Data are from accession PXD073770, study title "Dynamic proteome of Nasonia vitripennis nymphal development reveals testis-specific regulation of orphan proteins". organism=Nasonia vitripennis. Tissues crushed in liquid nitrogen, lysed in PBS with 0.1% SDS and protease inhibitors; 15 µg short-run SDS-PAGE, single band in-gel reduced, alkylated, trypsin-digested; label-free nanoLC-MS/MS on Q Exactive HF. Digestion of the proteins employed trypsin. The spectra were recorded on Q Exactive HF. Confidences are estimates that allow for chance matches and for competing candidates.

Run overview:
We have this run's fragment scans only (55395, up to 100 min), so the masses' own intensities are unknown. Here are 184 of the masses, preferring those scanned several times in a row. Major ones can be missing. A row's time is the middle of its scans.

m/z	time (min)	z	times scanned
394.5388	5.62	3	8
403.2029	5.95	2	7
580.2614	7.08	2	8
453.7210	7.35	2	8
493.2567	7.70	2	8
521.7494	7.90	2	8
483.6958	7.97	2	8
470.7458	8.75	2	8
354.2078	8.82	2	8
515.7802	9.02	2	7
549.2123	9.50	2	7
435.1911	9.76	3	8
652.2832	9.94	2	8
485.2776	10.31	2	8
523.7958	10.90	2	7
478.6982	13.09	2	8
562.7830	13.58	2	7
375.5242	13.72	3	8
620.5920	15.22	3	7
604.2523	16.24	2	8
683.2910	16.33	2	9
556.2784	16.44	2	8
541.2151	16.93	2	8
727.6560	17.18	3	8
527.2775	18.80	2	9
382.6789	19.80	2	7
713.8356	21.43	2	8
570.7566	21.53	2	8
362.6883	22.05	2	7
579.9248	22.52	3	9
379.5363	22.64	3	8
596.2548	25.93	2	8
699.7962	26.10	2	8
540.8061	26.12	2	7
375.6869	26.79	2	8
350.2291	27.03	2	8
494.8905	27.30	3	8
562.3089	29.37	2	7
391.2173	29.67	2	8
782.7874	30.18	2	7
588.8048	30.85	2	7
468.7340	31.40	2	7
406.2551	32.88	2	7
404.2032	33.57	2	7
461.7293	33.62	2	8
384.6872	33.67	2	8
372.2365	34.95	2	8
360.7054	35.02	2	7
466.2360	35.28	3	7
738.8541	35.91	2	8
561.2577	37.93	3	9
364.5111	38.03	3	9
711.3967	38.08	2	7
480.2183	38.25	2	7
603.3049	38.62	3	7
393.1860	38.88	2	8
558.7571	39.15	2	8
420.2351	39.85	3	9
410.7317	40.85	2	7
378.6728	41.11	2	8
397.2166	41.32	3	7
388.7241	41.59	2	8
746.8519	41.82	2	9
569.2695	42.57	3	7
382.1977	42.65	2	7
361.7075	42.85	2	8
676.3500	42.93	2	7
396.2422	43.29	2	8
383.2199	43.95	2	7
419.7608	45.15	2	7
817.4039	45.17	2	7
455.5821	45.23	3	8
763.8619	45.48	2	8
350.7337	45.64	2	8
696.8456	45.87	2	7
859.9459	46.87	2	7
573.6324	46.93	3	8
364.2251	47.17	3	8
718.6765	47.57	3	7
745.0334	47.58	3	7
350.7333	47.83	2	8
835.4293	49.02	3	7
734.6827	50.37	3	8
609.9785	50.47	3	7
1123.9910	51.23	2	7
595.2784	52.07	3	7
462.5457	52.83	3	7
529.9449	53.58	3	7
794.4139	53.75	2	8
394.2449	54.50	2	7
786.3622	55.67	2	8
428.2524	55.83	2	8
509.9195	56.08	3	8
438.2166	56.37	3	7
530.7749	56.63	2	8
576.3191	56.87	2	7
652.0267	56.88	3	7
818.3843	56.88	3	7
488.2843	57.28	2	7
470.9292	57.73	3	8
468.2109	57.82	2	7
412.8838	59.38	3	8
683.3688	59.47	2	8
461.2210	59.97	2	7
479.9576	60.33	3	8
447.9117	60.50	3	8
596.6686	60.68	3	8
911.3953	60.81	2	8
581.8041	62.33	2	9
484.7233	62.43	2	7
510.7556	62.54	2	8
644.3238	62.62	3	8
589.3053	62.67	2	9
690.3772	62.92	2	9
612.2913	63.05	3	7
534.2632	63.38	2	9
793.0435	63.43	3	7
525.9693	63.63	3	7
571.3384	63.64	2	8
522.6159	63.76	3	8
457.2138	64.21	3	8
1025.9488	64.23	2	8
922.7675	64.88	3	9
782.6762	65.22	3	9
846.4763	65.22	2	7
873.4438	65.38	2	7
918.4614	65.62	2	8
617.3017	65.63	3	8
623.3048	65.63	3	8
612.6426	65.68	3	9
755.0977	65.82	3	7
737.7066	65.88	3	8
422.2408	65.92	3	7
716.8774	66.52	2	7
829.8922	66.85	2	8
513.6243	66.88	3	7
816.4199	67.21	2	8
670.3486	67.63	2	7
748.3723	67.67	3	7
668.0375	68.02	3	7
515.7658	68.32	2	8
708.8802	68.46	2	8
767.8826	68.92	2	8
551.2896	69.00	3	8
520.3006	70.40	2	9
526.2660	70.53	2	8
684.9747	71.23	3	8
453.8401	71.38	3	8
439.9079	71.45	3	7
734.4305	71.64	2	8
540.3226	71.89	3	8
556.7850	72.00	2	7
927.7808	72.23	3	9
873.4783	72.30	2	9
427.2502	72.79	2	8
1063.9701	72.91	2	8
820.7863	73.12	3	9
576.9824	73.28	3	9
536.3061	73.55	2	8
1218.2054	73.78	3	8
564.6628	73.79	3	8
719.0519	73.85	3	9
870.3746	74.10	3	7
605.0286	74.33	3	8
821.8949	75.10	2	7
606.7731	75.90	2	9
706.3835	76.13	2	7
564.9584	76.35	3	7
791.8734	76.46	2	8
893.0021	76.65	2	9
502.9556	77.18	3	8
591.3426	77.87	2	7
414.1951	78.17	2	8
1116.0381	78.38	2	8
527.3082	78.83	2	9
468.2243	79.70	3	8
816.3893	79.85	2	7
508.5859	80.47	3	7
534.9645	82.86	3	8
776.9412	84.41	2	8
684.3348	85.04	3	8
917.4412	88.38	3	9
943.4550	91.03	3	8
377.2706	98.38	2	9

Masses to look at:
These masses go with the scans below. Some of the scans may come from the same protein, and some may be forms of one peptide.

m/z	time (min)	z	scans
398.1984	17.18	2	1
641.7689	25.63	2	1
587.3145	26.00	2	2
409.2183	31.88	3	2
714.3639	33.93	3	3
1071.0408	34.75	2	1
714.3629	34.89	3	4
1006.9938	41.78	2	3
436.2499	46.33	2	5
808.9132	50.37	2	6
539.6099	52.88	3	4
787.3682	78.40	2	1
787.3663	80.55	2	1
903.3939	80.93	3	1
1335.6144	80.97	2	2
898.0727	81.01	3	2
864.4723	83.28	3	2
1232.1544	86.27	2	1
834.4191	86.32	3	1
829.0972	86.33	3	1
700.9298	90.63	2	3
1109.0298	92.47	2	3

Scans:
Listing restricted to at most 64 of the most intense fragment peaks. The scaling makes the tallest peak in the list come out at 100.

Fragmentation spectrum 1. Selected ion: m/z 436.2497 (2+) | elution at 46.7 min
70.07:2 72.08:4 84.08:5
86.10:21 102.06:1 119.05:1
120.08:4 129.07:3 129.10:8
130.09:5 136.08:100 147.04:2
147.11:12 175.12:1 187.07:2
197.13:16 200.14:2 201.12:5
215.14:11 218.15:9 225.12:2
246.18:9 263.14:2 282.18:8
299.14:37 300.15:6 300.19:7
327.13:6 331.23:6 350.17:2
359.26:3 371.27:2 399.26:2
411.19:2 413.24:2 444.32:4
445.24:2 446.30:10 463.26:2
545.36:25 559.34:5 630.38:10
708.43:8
Potential peptides: {"YYVSLVK": "99%"}
Source protein: Uncharacterized protein (A0A7M7G0T6)
Ions assigned:
- 72.08: imm V
- 84.08: imm K-NH3
- 86.10: imm L/I
- 129.10: y1-H2O
- 130.09: y1-NH3
- 136.08: imm Y
- 147.11: y1
- 201.12: internal SL
- 215.14: y4-NH3²⁺
- 246.18: y2
- 263.14: internal YV
- 282.18: internal VSL-H2O
- 299.14: a2
- 300.19: internal VSL
- 327.13: b2
- 350.17: internal YVS
- 359.26: y3
- 399.26: internal VSLV
- 446.30: y4
- 463.26: internal YVSL
- 545.36: y5
- 708.43: y6

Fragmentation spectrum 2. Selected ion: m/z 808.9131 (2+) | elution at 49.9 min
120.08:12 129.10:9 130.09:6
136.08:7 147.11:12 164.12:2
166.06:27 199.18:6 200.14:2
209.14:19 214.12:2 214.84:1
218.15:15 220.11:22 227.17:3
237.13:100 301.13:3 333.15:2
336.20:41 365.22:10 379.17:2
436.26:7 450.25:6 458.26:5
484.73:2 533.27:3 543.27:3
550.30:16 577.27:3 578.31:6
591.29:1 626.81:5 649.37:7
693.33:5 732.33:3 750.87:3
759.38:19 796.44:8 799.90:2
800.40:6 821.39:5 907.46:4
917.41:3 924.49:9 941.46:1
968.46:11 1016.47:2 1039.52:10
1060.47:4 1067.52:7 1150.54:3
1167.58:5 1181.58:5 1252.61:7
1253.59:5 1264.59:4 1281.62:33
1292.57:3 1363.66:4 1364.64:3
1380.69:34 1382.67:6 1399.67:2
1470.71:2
Potential peptides: {"VHVNQDQFVNAFAK": "99%"}
Source protein: Uncharacterized protein (A0A7M7G0T6)
Ions assigned:
- 120.08: imm F
- 129.10: y1-H2O
- 130.09: y1-NH3
- 147.11: y1
- 200.14: y2-H2O
- 209.14: a2
- 214.12: internal VN
- 218.15: y2
- 237.13: b2
- 336.20: b3
- 365.22: y3
- 436.26: y4
- 450.25: b4
- 484.73: b8²⁺
- 533.27: y5-NH3
- 550.30: y5
- 578.31: b5
- 591.29: b10²⁺
- 626.81: b11²⁺
- 649.37: y6
- 693.33: b6
- 750.87: y13-NH3²⁺
- 759.38: y13²⁺
- 796.44: y7
- 799.90: precursor-H2O²⁺
- 800.40: precursor-NH3²⁺
- 821.39: b7
- 907.46: y8-NH3
- 924.49: y8
- 968.46: b8
- 1039.52: y9
- 1067.52: b9
- 1150.54: y10-NH3
- 1167.58: y10
- 1181.58: b10
- 1252.61: b11
- 1264.59: y11-NH3
- 1281.62: y11
- 1363.66: y12-NH3
- 1380.69: y12
- 1399.67: b12
- 1470.71: b13

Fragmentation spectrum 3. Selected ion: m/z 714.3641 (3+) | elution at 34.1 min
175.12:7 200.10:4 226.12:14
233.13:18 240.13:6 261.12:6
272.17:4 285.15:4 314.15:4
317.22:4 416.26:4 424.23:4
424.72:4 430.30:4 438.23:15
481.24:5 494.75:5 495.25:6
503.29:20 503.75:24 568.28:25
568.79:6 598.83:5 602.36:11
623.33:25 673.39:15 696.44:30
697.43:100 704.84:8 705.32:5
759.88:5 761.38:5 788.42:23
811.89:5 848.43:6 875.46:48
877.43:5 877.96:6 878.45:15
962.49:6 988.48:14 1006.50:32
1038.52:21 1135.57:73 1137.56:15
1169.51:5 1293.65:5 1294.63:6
Potential peptides: {"KTGHAQPQGTPYSDAVSQLR": "99%"}
Source protein: Uncharacterized protein (A0A7M7G0T6)
Ions assigned:
- 175.12: y1
- 200.10: internal AQ
- 226.12: internal QP
- 233.13: internal PY-CO
- 261.12: internal PY
- 416.26: y3
- 424.23: b4
- 424.72: b8²⁺
- 438.23: y8²⁺
- 481.24: internal PQGTP
- 494.75: b10-H2O²⁺
- 503.29: y4
- 503.75: b10²⁺
- 568.28: y10²⁺
- 602.36: y5
- 623.33: b6
- 673.39: y6
- 759.88: y14²⁺
- 788.42: y7
- 848.43: b8
- 875.46: y8
- 988.48: b10-H2O
- 1006.50: b10
- 1038.52: y9
- 1135.57: y10
- 1293.65: y12

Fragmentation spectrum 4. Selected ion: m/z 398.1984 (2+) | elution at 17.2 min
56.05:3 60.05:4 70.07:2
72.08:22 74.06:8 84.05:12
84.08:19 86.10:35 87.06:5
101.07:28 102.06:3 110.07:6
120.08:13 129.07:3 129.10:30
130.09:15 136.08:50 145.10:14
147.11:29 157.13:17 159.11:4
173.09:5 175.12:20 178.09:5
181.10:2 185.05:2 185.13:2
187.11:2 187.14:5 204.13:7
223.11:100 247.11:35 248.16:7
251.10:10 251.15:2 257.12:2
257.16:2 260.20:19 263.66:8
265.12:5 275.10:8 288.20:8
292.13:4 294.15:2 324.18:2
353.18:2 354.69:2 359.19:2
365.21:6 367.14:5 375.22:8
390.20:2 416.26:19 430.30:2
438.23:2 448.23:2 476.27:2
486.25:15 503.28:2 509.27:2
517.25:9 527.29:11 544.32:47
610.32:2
Potential peptides: unassigned

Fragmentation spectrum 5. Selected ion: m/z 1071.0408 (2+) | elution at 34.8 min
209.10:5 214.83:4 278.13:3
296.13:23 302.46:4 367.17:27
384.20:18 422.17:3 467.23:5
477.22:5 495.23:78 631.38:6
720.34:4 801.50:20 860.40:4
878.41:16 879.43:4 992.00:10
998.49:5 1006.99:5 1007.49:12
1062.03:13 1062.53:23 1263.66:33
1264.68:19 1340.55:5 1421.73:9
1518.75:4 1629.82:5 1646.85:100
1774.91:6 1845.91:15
Potential peptides: {"TGHAQPQGTPYSDAVSQLRK": "90%"}
Source protein: Uncharacterized protein (A0A7M7G0T6)
Ions assigned:
- 209.10: internal HA
- 278.13: b3-H2O
- 296.13: b3
- 367.17: b4
- 467.23: a5
- 477.22: b5-H2O
- 495.23: b5
- 631.38: y5
- 720.34: b7
- 801.50: y7
- 860.40: b9-H2O
- 878.41: b9
- 992.00: y18²⁺
- 1062.03: precursor-H2O²⁺
- 1062.53: precursor-NH3²⁺
- 1263.66: y11
- 1421.73: y13
- 1629.82: y15-NH3
- 1646.85: y15
- 1774.91: y16
- 1845.91: y17

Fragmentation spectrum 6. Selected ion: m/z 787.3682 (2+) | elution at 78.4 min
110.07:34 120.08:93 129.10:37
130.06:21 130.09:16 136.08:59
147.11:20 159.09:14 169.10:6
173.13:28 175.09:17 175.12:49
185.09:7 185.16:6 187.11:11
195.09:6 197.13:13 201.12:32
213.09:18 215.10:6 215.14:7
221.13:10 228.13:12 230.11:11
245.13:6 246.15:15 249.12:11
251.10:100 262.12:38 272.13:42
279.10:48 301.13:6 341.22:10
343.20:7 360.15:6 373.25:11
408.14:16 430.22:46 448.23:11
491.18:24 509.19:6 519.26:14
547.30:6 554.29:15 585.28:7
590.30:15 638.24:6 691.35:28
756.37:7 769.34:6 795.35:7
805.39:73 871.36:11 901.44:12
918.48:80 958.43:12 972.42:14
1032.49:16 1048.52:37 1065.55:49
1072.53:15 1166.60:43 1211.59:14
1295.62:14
Potential peptides: {"DYETFLNTAAW(ox)AR": "90%"}
Source protein: Uncharacterized protein (A0A7M7G0T6)
Ions assigned:
- 120.08: imm F
- 136.08: imm Y
- 159.09: imm W
- 175.12: y1
- 221.13: internal TF-CO
- 228.13: internal LN
- 246.15: y2
- 249.12: internal TF
- 251.10: a2
- 279.10: b2
- 408.14: b3
- 430.22: y3-H2O
- 448.23: y3
- 491.18: b4-H2O
- 509.19: b4
- 519.26: y4
- 590.30: y5
- 638.24: b5-H2O
- 691.35: y6
- 769.34: b6
- 805.39: y7
- 901.44: y8-NH3
- 918.48: y8
- 1048.52: y9-NH3
- 1065.55: y9
- 1166.60: y10
- 1295.62: y11

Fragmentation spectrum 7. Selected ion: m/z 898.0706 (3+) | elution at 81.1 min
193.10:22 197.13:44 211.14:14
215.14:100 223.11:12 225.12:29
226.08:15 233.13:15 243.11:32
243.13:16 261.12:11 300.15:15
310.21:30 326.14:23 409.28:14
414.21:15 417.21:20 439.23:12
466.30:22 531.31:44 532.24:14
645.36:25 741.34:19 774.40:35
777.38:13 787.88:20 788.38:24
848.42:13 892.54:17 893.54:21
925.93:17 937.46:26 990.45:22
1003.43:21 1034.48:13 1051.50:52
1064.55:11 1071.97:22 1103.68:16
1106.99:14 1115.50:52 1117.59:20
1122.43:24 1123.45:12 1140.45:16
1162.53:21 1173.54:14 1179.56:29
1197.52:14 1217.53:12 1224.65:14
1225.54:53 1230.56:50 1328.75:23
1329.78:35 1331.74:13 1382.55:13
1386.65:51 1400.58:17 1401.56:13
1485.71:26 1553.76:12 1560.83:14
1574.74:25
Potential peptides: {"EIGYSYEFEPYLQNYENPSTVK and a sodium ion in place of a proton (+21.982 Da), position not fixed by the fragments": "90%"}
Source protein: Uncharacterized protein (A0A7M7G0T6)
Ions assigned:
- 215.14: a2
- 225.12: b2-H2O
- 233.13: internal PY-CO
- 243.11: internal QN
- 243.13: b2
- 261.12: internal PY
- 300.15: b3
- 531.31: y5
- 532.24: b5-H2O
- 645.36: y6
- 774.40: y7
- 925.93: y15²⁺
- 937.46: y8
- 990.45: y16²⁺
- 1034.48: y9-NH3
- 1051.50: y9
- 1071.97: y17²⁺
- 1106.99: y18-NH3²⁺
- 1115.50: y18²⁺
- 1122.43: b9-H2O
- 1140.45: b9
- 1162.53: y10-NH3
- 1179.56: y10
- 1225.54: y20²⁺
- 1382.55: b11-H2O
- 1400.58: b11

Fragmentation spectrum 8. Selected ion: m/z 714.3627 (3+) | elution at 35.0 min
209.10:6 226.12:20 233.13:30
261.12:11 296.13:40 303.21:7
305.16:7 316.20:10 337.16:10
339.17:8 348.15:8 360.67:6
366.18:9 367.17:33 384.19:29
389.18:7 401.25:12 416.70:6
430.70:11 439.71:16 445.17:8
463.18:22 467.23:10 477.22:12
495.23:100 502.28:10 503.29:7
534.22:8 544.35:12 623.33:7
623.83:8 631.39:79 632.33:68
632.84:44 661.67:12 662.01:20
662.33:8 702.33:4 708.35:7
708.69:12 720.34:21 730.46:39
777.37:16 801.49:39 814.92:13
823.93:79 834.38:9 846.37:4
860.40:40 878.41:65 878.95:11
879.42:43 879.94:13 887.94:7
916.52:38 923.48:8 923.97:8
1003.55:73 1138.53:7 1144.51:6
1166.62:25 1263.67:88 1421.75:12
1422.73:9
Same neutral mass as scan 5, at another charge and at about the same time. Recurring here: scan 5's b4, b5, b7, b9, y5, y7, y11 and y13.
Potential peptides: {"TGHAQPQGTPYSDAVSQLRK": "99%"}
Source protein: Uncharacterized protein (A0A7M7G0T6)
Ions assigned:
- 209.10: internal HA
- 226.12: internal QP
- 233.13: internal PY-CO
- 261.12: internal PY
- 296.13: b3
- 303.21: y2
- 316.20: y5²⁺
- 337.16: internal HAQ
- 339.17: a4
- 348.15: internal PYS
- 360.67: b7²⁺
- 367.17: b4
- 389.18: b8²⁺
- 401.25: y7²⁺
- 430.70: b9-H2O²⁺
- 439.71: b9²⁺
- 463.18: internal PYSD
- 467.23: a5
- 477.22: b5-H2O
- 495.23: b5
- 502.28: y9²⁺
- 534.22: internal PYSDA
- 544.35: y4
- 623.33: y11-H2O²⁺
- 623.83: y11-NH3²⁺
- 631.39: y5
- 632.33: y11²⁺
- 661.67: y18³⁺
- 662.01: y18³⁺+i
- 702.33: b7-H2O
- 708.35: precursor-H2O³⁺
- 708.69: precursor-NH3³⁺
- 720.34: b7
- 730.46: y6
- 777.37: b8
- 801.49: y7
- 814.92: y15-H2O²⁺
- 823.93: y15²⁺
- 860.40: b9-H2O
- 878.41: b9
- 878.95: y16-H2O²⁺
- 887.94: y16²⁺
- 916.52: y8
- 923.48: y17²⁺
- 1003.55: y9
- 1138.53: b11
- 1166.62: y10
- 1263.67: y11
- 1421.75: y13

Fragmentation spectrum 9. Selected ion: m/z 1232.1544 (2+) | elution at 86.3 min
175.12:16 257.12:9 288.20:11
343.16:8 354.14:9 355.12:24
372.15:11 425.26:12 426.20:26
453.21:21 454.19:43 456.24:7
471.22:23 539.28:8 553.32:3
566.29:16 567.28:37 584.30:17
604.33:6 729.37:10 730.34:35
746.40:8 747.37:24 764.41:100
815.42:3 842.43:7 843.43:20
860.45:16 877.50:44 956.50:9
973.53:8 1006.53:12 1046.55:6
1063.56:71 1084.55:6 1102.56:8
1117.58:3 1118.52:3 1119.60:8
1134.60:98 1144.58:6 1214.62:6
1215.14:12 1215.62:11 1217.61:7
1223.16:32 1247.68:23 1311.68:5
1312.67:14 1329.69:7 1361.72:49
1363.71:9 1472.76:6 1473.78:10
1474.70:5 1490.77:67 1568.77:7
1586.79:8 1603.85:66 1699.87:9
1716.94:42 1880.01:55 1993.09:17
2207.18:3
Potential peptides: {"QQDVIYLLENIAGELPNQHLR": "99%"}
Source protein: Uncharacterized protein (A0A7M7G0T6)
Ions assigned:
- 175.12: y1
- 257.12: b2
- 288.20: y2
- 343.16: internal QDV
- 354.14: b3-H2O
- 355.12: b3-NH3
- 372.15: b3
- 425.26: y3
- 453.21: b4-H2O
- 454.19: b4-NH3
- 456.24: internal QDVI
- 471.22: b4
- 553.32: y4
- 566.29: b5-H2O
- 567.28: b5-NH3
- 584.30: b5
- 730.34: b6-NH3
- 747.37: b6
- 764.41: y6
- 842.43: b7-H2O
- 843.43: b7-NH3
- 860.45: b7
- 877.50: y7
- 956.50: b8-NH3
- 973.53: b8
- 1006.53: y8
- 1046.55: y9-NH3
- 1063.56: y9
- 1084.55: b9-H2O
- 1102.56: b9
- 1117.58: y10-NH3
- 1134.60: y10
- 1223.16: precursor-H2O²⁺
- 1247.68: y11
- 1311.68: b11-H2O
- 1312.67: b11-NH3
- 1329.69: b11
- 1361.72: y12
- 1472.76: y13-H2O
- 1490.77: y13
- 1568.77: b14-H2O
- 1586.79: b14
- 1603.85: y14
- 1699.87: b15
- 1716.94: y15
- 1880.01: y16
- 1993.09: y17
- 2207.18: y19

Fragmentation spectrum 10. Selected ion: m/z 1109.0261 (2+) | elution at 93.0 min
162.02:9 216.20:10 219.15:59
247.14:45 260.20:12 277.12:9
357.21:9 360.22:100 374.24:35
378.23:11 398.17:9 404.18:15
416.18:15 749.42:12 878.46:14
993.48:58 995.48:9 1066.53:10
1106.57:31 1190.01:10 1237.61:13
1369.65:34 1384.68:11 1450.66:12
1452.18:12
Potential peptides: no peptide assigned

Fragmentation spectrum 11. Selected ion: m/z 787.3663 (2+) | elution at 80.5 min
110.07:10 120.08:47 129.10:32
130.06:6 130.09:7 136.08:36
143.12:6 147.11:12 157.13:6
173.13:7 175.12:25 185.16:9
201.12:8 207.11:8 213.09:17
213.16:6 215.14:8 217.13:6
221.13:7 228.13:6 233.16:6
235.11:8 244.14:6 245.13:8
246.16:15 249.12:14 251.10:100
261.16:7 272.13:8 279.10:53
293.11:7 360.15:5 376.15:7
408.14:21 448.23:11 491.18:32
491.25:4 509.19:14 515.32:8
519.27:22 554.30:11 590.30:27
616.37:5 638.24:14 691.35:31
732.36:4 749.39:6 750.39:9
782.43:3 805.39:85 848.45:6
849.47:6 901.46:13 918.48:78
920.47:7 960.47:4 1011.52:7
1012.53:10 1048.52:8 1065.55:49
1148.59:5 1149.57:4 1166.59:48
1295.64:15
Same precursor as scan 6, but 2 min later. Recurring here: that scan's y4, y5, y6, y7, y8, y9, y10 and y11.
Potential peptides: {"DYETFLNTAAW(ox)AR": "90%"}
Source protein: Uncharacterized protein (A0A7M7G0T6)
Ions assigned:
- 120.08: imm F
- 136.08: imm Y
- 175.12: y1
- 221.13: internal TF-CO
- 228.13: internal LN
- 233.16: internal FL-CO
- 246.16: y2
- 249.12: internal TF
- 251.10: a2
- 261.16: internal FL
- 279.10: b2
- 293.11: internal YE
- 408.14: b3
- 448.23: y3
- 491.18: b4-H2O
- 491.25: internal ETFL
- 509.19: b4
- 519.27: y4
- 590.30: y5
- 638.24: b5-H2O
- 691.35: y6
- 805.39: y7
- 901.46: y8-NH3
- 918.48: y8
- 1048.52: y9-NH3
- 1065.55: y9
- 1148.59: y10-H2O
- 1149.57: y10-NH3
- 1166.59: y10
- 1295.64: y11

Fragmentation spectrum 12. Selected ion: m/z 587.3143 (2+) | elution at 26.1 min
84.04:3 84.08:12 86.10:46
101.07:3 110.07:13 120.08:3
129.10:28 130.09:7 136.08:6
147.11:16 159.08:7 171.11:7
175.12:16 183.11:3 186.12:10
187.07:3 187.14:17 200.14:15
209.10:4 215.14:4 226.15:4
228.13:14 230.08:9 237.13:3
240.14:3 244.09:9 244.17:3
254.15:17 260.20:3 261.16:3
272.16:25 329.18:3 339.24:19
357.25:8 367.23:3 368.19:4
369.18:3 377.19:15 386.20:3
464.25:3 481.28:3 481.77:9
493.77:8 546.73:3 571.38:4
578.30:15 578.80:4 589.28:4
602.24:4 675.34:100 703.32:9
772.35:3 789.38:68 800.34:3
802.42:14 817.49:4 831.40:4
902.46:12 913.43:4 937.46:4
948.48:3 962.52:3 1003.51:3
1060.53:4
Potential peptides: {"LGTINPSQSTR": "99%"}
Source protein: SMB domain-containing protein (A0A7M7Q1Y1)
Ions assigned:
- 84.04: imm Q-NH3
- 86.10: imm L/I
- 101.07: imm Q
- 159.08: internal GT
- 171.11: b2
- 175.12: y1
- 187.14: internal TI-CO
- 200.14: internal IN-CO
- 215.14: internal TI
- 228.13: internal IN
- 244.17: a3
- 254.15: b3-H2O
- 272.16: b3
- 329.18: internal TIN
- 367.23: b4-H2O
- 386.20: internal GTIN
- 481.28: b5-H2O
- 578.30: precursor-H2O²⁺
- 578.80: precursor-NH3²⁺
- 675.34: y6
- 772.35: y7-NH3
- 789.38: y7
- 902.46: y8
- 1003.51: y9
- 1060.53: y10

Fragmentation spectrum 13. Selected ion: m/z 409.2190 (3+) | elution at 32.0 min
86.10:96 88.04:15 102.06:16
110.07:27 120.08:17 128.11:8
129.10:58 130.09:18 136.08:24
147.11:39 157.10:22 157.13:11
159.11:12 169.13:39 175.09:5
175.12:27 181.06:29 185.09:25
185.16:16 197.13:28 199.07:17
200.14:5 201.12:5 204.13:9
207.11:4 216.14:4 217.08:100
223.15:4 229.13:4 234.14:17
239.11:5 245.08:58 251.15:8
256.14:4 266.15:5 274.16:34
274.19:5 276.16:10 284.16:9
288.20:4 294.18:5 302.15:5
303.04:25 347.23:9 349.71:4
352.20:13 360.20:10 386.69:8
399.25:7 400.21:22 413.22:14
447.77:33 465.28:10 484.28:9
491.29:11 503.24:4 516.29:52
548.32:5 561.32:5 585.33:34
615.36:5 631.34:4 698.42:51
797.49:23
Potential peptides: unidentified

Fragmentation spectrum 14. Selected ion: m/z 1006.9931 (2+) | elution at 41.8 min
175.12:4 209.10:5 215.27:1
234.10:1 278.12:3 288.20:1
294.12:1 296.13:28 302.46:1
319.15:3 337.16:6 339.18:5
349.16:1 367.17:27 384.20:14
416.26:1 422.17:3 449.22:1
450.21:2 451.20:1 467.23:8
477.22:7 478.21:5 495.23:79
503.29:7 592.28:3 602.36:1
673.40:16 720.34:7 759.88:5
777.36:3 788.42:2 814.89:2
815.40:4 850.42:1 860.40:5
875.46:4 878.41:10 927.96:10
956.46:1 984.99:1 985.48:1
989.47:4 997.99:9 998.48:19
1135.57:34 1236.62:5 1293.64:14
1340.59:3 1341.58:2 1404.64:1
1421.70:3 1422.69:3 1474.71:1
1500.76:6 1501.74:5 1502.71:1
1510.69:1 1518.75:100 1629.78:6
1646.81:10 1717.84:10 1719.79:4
Against scan 8, the neutral mass is about 128.09 Da lighter. Recurring here: scan 8's b3, b4, b5, b7, b8 and b9. Shifted by that mass: scan 8's y2 to 175.12 (y1 here), y4 to 416.26 (y3 here), y5 to 503.29 (y4 here), y6 to 602.36 (y5 here), y7 to 673.40 (y6 here).
Potential peptides: {"TGHAQPQGTPYSDAVSQLR": "99%"}
Source protein: Uncharacterized protein (A0A7M7G0T6)
Ions assigned:
- 175.12: y1
- 209.10: internal HA
- 278.12: b3-H2O
- 288.20: y2
- 296.13: b3
- 337.16: internal HAQ
- 339.18: a4
- 349.16: b4-H2O
- 367.17: b4
- 416.26: y3
- 467.23: a5
- 477.22: b5-H2O
- 478.21: b5-NH3
- 495.23: b5
- 503.29: y4
- 592.28: b6
- 602.36: y5
- 673.40: y6
- 720.34: b7
- 759.88: y14²⁺
- 777.36: b8
- 788.42: y7
- 814.89: y15-H2O²⁺
- 815.40: y15-NH3²⁺
- 850.42: y16-H2O²⁺
- 860.40: b9-H2O
- 875.46: y8
- 878.41: b9
- 927.96: y17²⁺
- 956.46: y18²⁺
- 997.99: precursor-H2O²⁺
- 998.48: precursor-NH3²⁺
- 1135.57: y10
- 1236.62: y11
- 1293.64: y12
- 1340.59: b13
- 1421.70: y13
- 1422.69: y13+i
- 1500.76: y14-H2O
- 1501.74: y14-NH3
- 1510.69: b15
- 1518.75: y14
- 1629.78: y15-NH3
- 1646.81: y15
- 1717.84: y16

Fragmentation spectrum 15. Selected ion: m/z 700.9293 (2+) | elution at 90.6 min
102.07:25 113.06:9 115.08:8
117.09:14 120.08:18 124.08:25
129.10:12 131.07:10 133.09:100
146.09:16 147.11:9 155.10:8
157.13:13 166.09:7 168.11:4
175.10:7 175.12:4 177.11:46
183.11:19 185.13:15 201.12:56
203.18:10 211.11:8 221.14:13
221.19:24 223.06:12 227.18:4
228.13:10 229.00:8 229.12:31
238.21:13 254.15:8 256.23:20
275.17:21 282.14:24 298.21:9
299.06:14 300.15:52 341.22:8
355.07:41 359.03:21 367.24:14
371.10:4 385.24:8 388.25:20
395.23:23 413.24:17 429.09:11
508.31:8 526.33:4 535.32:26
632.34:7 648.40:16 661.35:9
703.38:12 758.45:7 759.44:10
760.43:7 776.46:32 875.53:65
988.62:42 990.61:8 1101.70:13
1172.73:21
Potential peptides: {"EVALLVQIFLGAK": "99%"}
Source protein: Uncharacterized protein (A0A7M7G0T6)
Ions assigned:
- 120.08: imm F
- 129.10: y1-H2O
- 147.11: y1
- 157.13: internal AL-CO
- 185.13: internal AL
- 201.12: a2
- 211.11: b2-H2O
- 227.18: internal LL
- 228.13: internal VQ
- 229.12: b2
- 275.17: y3
- 282.14: b3-H2O
- 298.21: internal ALL
- 300.15: b3
- 341.22: internal LVQ
- 385.24: a4
- 388.25: y4
- 395.23: b4-H2O
- 413.24: b4
- 508.31: b5-H2O
- 526.33: b5
- 535.32: y5
- 648.40: y6
- 759.44: y7-NH3
- 776.46: y7
- 875.53: y8
- 988.62: y9
- 1101.70: y10
- 1172.73: y11

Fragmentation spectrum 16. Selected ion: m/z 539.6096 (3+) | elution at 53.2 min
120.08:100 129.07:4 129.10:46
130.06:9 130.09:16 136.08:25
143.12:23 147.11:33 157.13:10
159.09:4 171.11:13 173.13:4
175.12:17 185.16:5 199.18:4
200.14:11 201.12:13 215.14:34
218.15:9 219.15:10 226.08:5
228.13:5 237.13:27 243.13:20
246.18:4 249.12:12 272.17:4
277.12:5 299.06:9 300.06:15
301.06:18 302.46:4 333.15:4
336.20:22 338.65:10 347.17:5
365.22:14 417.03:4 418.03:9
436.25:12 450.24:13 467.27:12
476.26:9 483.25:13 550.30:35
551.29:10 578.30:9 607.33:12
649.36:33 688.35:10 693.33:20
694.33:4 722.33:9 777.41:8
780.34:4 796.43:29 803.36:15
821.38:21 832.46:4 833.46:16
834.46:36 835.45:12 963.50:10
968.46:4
The same neutral mass as scan 2, at another charge, but 3 min later. The peaks in common include that scan's b8, y1, y2, y3, y4, y5, y6 and y7.
Potential peptides: {"VHVNQDQFVNAFAK": "99%"}
Source protein: Uncharacterized protein (A0A7M7G0T6)
Ions assigned:
- 120.08: imm F
- 129.10: y1-H2O
- 130.09: y1-NH3
- 147.11: y1
- 200.14: y2-H2O
- 201.12: y2-NH3
- 218.15: y2
- 237.13: b2
- 333.15: internal NAF
- 336.20: b3
- 338.65: b6-NH3²⁺
- 347.17: b6²⁺
- 365.22: y3
- 436.25: y4
- 450.24: b4
- 550.30: y5
- 578.30: b5
- 649.36: y6
- 693.33: b6
- 796.43: y7
- 803.36: b7-H2O
- 821.38: b7
- 968.46: b8

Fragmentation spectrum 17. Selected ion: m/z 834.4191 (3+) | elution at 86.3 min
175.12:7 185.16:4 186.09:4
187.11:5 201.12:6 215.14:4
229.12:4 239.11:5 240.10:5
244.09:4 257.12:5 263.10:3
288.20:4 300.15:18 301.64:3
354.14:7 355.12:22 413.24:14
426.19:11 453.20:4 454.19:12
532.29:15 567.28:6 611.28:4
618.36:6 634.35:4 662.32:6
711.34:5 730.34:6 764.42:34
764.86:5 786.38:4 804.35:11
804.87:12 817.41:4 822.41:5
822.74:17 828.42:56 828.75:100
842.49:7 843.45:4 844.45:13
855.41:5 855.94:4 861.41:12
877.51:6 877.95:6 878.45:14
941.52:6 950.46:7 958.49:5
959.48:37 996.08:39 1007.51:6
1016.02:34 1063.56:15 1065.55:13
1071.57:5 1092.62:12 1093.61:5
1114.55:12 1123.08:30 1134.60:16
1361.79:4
Compared with scan 9, the neutral mass is about 37.94 Da heavier. Shared peaks include that scan's b2, y1, y2, y6, y7, y9 and y10.
Potential peptides: {"QQDVIYLLENIAGELPNQHLR with a calcium ion in place of two protons (+37.947 Da) (unlocalised)": "90%"}
Source protein: Uncharacterized protein (A0A7M7G0T6)
Ions assigned:
- 175.12: y1
- 239.11: b2-H2O
- 240.10: b2-NH3
- 244.09: internal QD
- 257.12: b2
- 288.20: y2
- 300.15: internal GEL
- 354.14: b3-H2O
- 355.12: b3-NH3
- 453.20: b4-H2O
- 454.19: b4-NH3
- 532.29: y9²⁺
- 567.28: b5-NH3
- 730.34: b6-NH3
- 764.42: y6
- 764.86: y13²⁺
- 828.42: precursor-H2O³⁺
- 828.75: precursor-NH3³⁺
- 877.51: y7
- 877.95: y15²⁺
- 950.46: y16-H2O²⁺
- 959.48: y16²⁺
- 1007.51: y17-NH3²⁺
- 1016.02: y17²⁺
- 1063.56: y9
- 1065.55: y18²⁺
- 1114.55: y19-NH3²⁺
- 1123.08: y19²⁺
- 1134.60: y10

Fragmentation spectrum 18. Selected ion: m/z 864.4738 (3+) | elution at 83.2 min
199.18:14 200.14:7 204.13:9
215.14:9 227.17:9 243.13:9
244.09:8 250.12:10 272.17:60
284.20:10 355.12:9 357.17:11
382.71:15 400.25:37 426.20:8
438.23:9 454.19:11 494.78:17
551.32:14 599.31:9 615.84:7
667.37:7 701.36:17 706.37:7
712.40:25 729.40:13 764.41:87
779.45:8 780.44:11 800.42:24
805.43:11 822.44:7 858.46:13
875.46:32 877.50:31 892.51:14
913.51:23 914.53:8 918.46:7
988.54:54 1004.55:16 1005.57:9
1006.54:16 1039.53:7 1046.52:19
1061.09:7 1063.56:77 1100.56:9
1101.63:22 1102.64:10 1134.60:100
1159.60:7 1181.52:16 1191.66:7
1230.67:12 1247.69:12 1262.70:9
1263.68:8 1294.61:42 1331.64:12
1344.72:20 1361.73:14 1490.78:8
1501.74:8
Compared with scan 9, the neutral mass is about 128.11 Da heavier. The peaks in common include that scan's y6, y7, y8, y9, y10, y11, y12 and y13. Moved by the same mass: that scan's b4 to 599.31 (b5 here), b5 to 712.40 (b6 here), b6 to 875.46 (b7 here), b7 to 988.54 (b8 here), b8 to 1101.63 (b9 here).
Potential peptides: {"KQQDVIYLLENIAGELPNQHLR": "99%"}
Source protein: Uncharacterized protein (A0A7M7G0T6)
Ions assigned:
- 199.18: internal LL-CO
- 215.14: internal LE-CO
- 227.17: internal LL
- 243.13: internal LE
- 244.09: internal QD
- 382.71: y6²⁺
- 438.23: b7²⁺
- 494.78: b8²⁺
- 551.32: b9²⁺
- 599.31: b5
- 615.84: b10²⁺
- 667.37: y5
- 712.40: b6
- 729.40: b12²⁺
- 764.41: y6
- 858.46: precursor-H2O³⁺
- 875.46: b7
- 877.50: y7
- 988.54: b8
- 1006.54: y8
- 1063.56: y9
- 1101.63: b9
- 1134.60: y10
- 1159.60: y20-NH3²⁺
- 1230.67: b10
- 1247.69: y11
- 1344.72: b11
- 1361.73: y12
- 1490.78: y13

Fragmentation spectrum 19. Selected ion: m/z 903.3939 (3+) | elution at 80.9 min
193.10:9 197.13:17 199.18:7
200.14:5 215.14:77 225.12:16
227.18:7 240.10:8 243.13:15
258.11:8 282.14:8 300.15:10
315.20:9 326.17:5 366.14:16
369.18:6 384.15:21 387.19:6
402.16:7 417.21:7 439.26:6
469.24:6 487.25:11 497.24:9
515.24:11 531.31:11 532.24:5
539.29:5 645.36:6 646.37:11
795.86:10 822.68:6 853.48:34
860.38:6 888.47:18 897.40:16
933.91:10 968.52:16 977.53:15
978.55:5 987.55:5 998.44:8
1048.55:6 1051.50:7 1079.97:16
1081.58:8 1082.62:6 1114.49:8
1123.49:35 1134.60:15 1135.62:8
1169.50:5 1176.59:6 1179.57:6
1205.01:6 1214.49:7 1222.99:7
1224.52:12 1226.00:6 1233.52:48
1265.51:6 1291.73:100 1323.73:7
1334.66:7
Relative to scan 7, this peptide measures about 15.97 Da heavier. The peaks in common include scan 7's b2, b3, y5, y6, y9 and y10. Moved by the same mass, divided by the ion's charge: scan 7's y15²⁺ to 933.91, y16²⁺ to 998.44, y17²⁺ to 1079.97, y18²⁺ to 1123.49, y20²⁺ to 1233.52.
Potential peptides: {"EIGYSYEFEPYLQNYENPSTVK with a calcium ion in place of two protons (+37.947 Da) (unlocalised)": "90%"}
Source protein: Uncharacterized protein (A0A7M7G0T6)
Ions assigned:
- 215.14: a2
- 225.12: b2-H2O
- 243.13: b2
- 282.14: b3-H2O
- 300.15: b3
- 469.24: y8²⁺
- 531.31: y5
- 532.24: b5-H2O
- 645.36: y6
- 822.68: y20³⁺
- 860.38: y14²⁺
- 897.40: precursor-H2O³⁺
- 933.91: y15²⁺
- 998.44: y16²⁺
- 1051.50: y9
- 1079.97: y17²⁺
- 1114.49: y18-H2O²⁺
- 1123.49: y18²⁺
- 1179.57: y10
- 1205.01: y19²⁺
- 1224.52: y20-H2O²⁺
- 1233.52: y20²⁺

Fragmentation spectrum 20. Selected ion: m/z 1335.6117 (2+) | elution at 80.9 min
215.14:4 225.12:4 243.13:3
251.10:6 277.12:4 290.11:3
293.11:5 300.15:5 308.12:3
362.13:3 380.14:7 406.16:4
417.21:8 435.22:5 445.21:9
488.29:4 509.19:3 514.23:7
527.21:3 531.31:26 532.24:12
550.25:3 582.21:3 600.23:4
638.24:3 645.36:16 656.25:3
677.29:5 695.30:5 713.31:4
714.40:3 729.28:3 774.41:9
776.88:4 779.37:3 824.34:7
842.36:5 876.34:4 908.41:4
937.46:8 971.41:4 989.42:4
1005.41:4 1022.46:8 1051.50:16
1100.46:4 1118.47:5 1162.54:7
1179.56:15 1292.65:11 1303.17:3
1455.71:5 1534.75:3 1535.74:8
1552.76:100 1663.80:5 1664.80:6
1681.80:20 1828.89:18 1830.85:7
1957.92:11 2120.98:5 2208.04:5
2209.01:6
Relative to scan 7, the neutral mass is about 21.98 Da lighter. The peaks in common include scan 7's b2, b3, y5, y6, y8, y9 and y10. Shifted by that mass: scan 7's b9 to 1118.47.
Potential peptides: {"EIGYSYEFEPYLQNYENPSTVK": "99%"}
Source protein: Uncharacterized protein (A0A7M7G0T6)
Ions assigned:
- 215.14: a2
- 225.12: b2-H2O
- 243.13: b2
- 251.10: internal YS
- 277.12: internal EF
- 290.11: internal GYS-H2O
- 293.11: internal YE
- 300.15: b3
- 308.12: internal GYS
- 362.13: internal SYE-H2O
- 380.14: internal SYE
- 406.16: internal EFE
- 445.21: b4-H2O
- 527.21: internal SYEF
- 531.31: y5
- 532.24: b5-H2O
- 550.25: b5
- 645.36: y6
- 695.30: b6-H2O
- 713.31: b6
- 776.88: y13²⁺
- 779.37: internal PYLQNY
- 824.34: b7-H2O
- 842.36: b7
- 937.46: y8
- 971.41: b8-H2O
- 989.42: b8
- 1051.50: y9
- 1100.46: b9-H2O
- 1118.47: b9
- 1162.54: y10-NH3
- 1179.56: y10
- 1292.65: y11
- 1455.71: y12
- 1534.75: y13-H2O
- 1535.74: y13-NH3
- 1552.76: y13
- 1663.80: y14-H2O
- 1664.80: y14-H2O+i
- 1681.80: y14
- 1828.89: y15
- 1957.92: y16
- 2120.98: y17

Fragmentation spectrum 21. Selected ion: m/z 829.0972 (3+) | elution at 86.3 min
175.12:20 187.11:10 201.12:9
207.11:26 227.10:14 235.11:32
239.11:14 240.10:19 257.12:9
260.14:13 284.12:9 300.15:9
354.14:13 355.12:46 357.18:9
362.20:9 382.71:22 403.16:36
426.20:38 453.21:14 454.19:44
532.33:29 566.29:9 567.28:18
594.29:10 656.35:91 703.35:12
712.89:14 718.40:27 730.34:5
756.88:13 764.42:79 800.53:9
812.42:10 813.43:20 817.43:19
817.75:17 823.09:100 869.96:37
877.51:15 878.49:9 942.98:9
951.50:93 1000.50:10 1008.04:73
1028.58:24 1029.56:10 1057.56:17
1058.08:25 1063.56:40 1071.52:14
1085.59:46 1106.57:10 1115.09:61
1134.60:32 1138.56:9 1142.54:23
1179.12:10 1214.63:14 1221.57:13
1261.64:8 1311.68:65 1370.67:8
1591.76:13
Relative to scan 9, the neutral mass is about 21.98 Da heavier. The peaks in common include that scan's b2, y1, y6, y7, y9 and y10.
Potential peptides: {"QQDVIYLLENIAGELPNQHLR plus a sodium ion in place of a proton (+21.982 Da), site not determined": "90%"}
Source protein: Uncharacterized protein (A0A7M7G0T6)
Ions assigned:
- 175.12: y1
- 239.11: b2-H2O
- 240.10: b2-NH3
- 257.12: b2
- 300.15: internal GEL
- 354.14: b3-H2O
- 355.12: b3-NH3
- 382.71: y6²⁺
- 453.21: b4-H2O
- 454.19: b4-NH3
- 566.29: b5-H2O
- 567.28: b5-NH3
- 730.34: b6-NH3
- 756.88: y13²⁺
- 764.42: y6
- 813.43: y14²⁺
- 823.09: precursor-H2O³⁺
- 869.96: y15²⁺
- 877.51: y7
- 942.98: y16-NH3²⁺
- 951.50: y16²⁺
- 1008.04: y17²⁺
- 1057.56: y18²⁺
- 1063.56: y9
- 1115.09: y19²⁺
- 1134.60: y10
- 1179.12: y20²⁺
- 1221.57: b10-NH3
- 1591.76: b14-NH3

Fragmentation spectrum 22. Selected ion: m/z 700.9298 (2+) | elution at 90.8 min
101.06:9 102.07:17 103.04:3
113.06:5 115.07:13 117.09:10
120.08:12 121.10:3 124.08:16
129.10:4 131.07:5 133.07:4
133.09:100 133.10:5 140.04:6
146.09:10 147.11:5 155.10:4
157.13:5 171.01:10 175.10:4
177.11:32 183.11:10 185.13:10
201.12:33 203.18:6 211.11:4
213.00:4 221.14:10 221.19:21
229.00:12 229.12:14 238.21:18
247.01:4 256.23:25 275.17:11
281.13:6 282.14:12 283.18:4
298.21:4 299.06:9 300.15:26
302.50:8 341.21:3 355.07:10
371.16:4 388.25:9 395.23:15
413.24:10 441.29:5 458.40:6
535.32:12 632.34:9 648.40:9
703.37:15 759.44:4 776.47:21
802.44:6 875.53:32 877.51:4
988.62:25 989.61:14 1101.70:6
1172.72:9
Same precursor as scan 15 and at about the same time. Recurring here: that scan's y4, y5, y6, y7, y8, y9, y10 and y11.
Potential peptides: {"EVALLVQIFLGAK": "99%"}
Source protein: Uncharacterized protein (A0A7M7G0T6)
Ions assigned:
- 120.08: imm F
- 129.10: y1-H2O
- 147.11: y1
- 201.12: a2
- 211.11: b2-H2O
- 229.12: b2
- 275.17: y3
- 282.14: b3-H2O
- 298.21: internal ALL
- 300.15: b3
- 341.21: internal LVQ
- 388.25: y4
- 395.23: b4-H2O
- 413.24: b4
- 535.32: y5
- 648.40: y6
- 759.44: y7-NH3
- 776.47: y7
- 875.53: y8
- 988.62: y9
- 1101.70: y10
- 1172.72: y11

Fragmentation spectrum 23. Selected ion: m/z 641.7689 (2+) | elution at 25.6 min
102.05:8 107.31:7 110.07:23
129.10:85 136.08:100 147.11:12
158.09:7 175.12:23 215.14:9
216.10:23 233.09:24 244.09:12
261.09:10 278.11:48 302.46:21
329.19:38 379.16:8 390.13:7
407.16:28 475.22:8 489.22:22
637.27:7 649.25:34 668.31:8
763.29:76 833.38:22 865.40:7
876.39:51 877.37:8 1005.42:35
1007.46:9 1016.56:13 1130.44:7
Potential peptides: {"YNELNC(cam)C(cam)PGR": "99%"}
Source protein: SMB domain-containing protein (A0A7M7Q1Y1)
Ions assigned:
- 102.05: imm E
- 136.08: imm Y
- 158.09: y1-NH3
- 175.12: y1
- 216.10: internal NE-CO
- 244.09: internal NE
- 261.09: b2-NH3
- 278.11: b2
- 329.19: y3
- 379.16: a3
- 390.13: b3-NH3
- 407.16: b3
- 489.22: y4
- 649.25: y5
- 763.29: y6
- 876.39: y7
- 1005.42: y8

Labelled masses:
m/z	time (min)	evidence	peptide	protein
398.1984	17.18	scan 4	not assigned	-
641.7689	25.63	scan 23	YNELNC(cam)C(cam)PGR	SMB domain-containing protein (A0A7M7Q1Y1)
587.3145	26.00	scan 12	LGTINPSQSTR	SMB domain-containing protein (A0A7M7Q1Y1)
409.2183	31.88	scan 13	not assigned	-
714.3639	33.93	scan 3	KTGHAQPQGTPYSDAVSQLR	Uncharacterized protein (A0A7M7G0T6)
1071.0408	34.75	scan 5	TGHAQPQGTPYSDAVSQLRK	Uncharacterized protein (A0A7M7G0T6)
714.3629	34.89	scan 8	TGHAQPQGTPYSDAVSQLRK	Uncharacterized protein (A0A7M7G0T6)
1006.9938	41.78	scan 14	TGHAQPQGTPYSDAVSQLR	Uncharacterized protein (A0A7M7G0T6)
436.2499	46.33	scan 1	YYVSLVK	Uncharacterized protein (A0A7M7G0T6)
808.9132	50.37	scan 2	VHVNQDQFVNAFAK	Uncharacterized protein (A0A7M7G0T6)
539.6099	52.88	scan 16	VHVNQDQFVNAFAK	Uncharacterized protein (A0A7M7G0T6)
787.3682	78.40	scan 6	DYETFLNTAAW(ox)AR	Uncharacterized protein (A0A7M7G0T6)
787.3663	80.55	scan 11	DYETFLNTAAW(ox)AR	Uncharacterized protein (A0A7M7G0T6)
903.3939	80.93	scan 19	EIGYSYEFEPYLQNYENPSTVK with a calcium ion in place of two protons (+37.947 Da); the site is not settled	Uncharacterized protein (A0A7M7G0T6)
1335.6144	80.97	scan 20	EIGYSYEFEPYLQNYENPSTVK	Uncharacterized protein (A0A7M7G0T6)
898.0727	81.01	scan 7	EIGYSYEFEPYLQNYENPSTVK with a sodium ion in place of a proton (+21.982 Da) (unlocalised)	Uncharacterized protein (A0A7M7G0T6)
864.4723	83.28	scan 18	KQQDVIYLLENIAGELPNQHLR	Uncharacterized protein (A0A7M7G0T6)
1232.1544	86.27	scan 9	QQDVIYLLENIAGELPNQHLR	Uncharacterized protein (A0A7M7G0T6)
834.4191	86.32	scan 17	QQDVIYLLENIAGELPNQHLR plus a calcium ion in place of two protons (+37.947 Da), site not determined	Uncharacterized protein (A0A7M7G0T6)
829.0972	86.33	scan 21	QQDVIYLLENIAGELPNQHLR plus a sodium ion in place of a proton (+21.982 Da), site not determined	Uncharacterized protein (A0A7M7G0T6)
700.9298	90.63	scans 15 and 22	EVALLVQIFLGAK	Uncharacterized protein (A0A7M7G0T6)
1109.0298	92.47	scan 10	not assigned	-

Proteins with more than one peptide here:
- Scans 1, 2, 3, 5, 6, 7, 8, 9, 11, 14, 15, 16, 17, 18, 19, 20, 21 and 22: 10 peptides of Uncharacterized protein (A0A7M7G0T6). These scans cover residues 38-148 of its 877 residues.
- Scans 12 and 23: 2 peptides of SMB domain-containing protein (A0A7M7Q1Y1). These scans cover residues 42-51 and 181-191 of its 452 residues.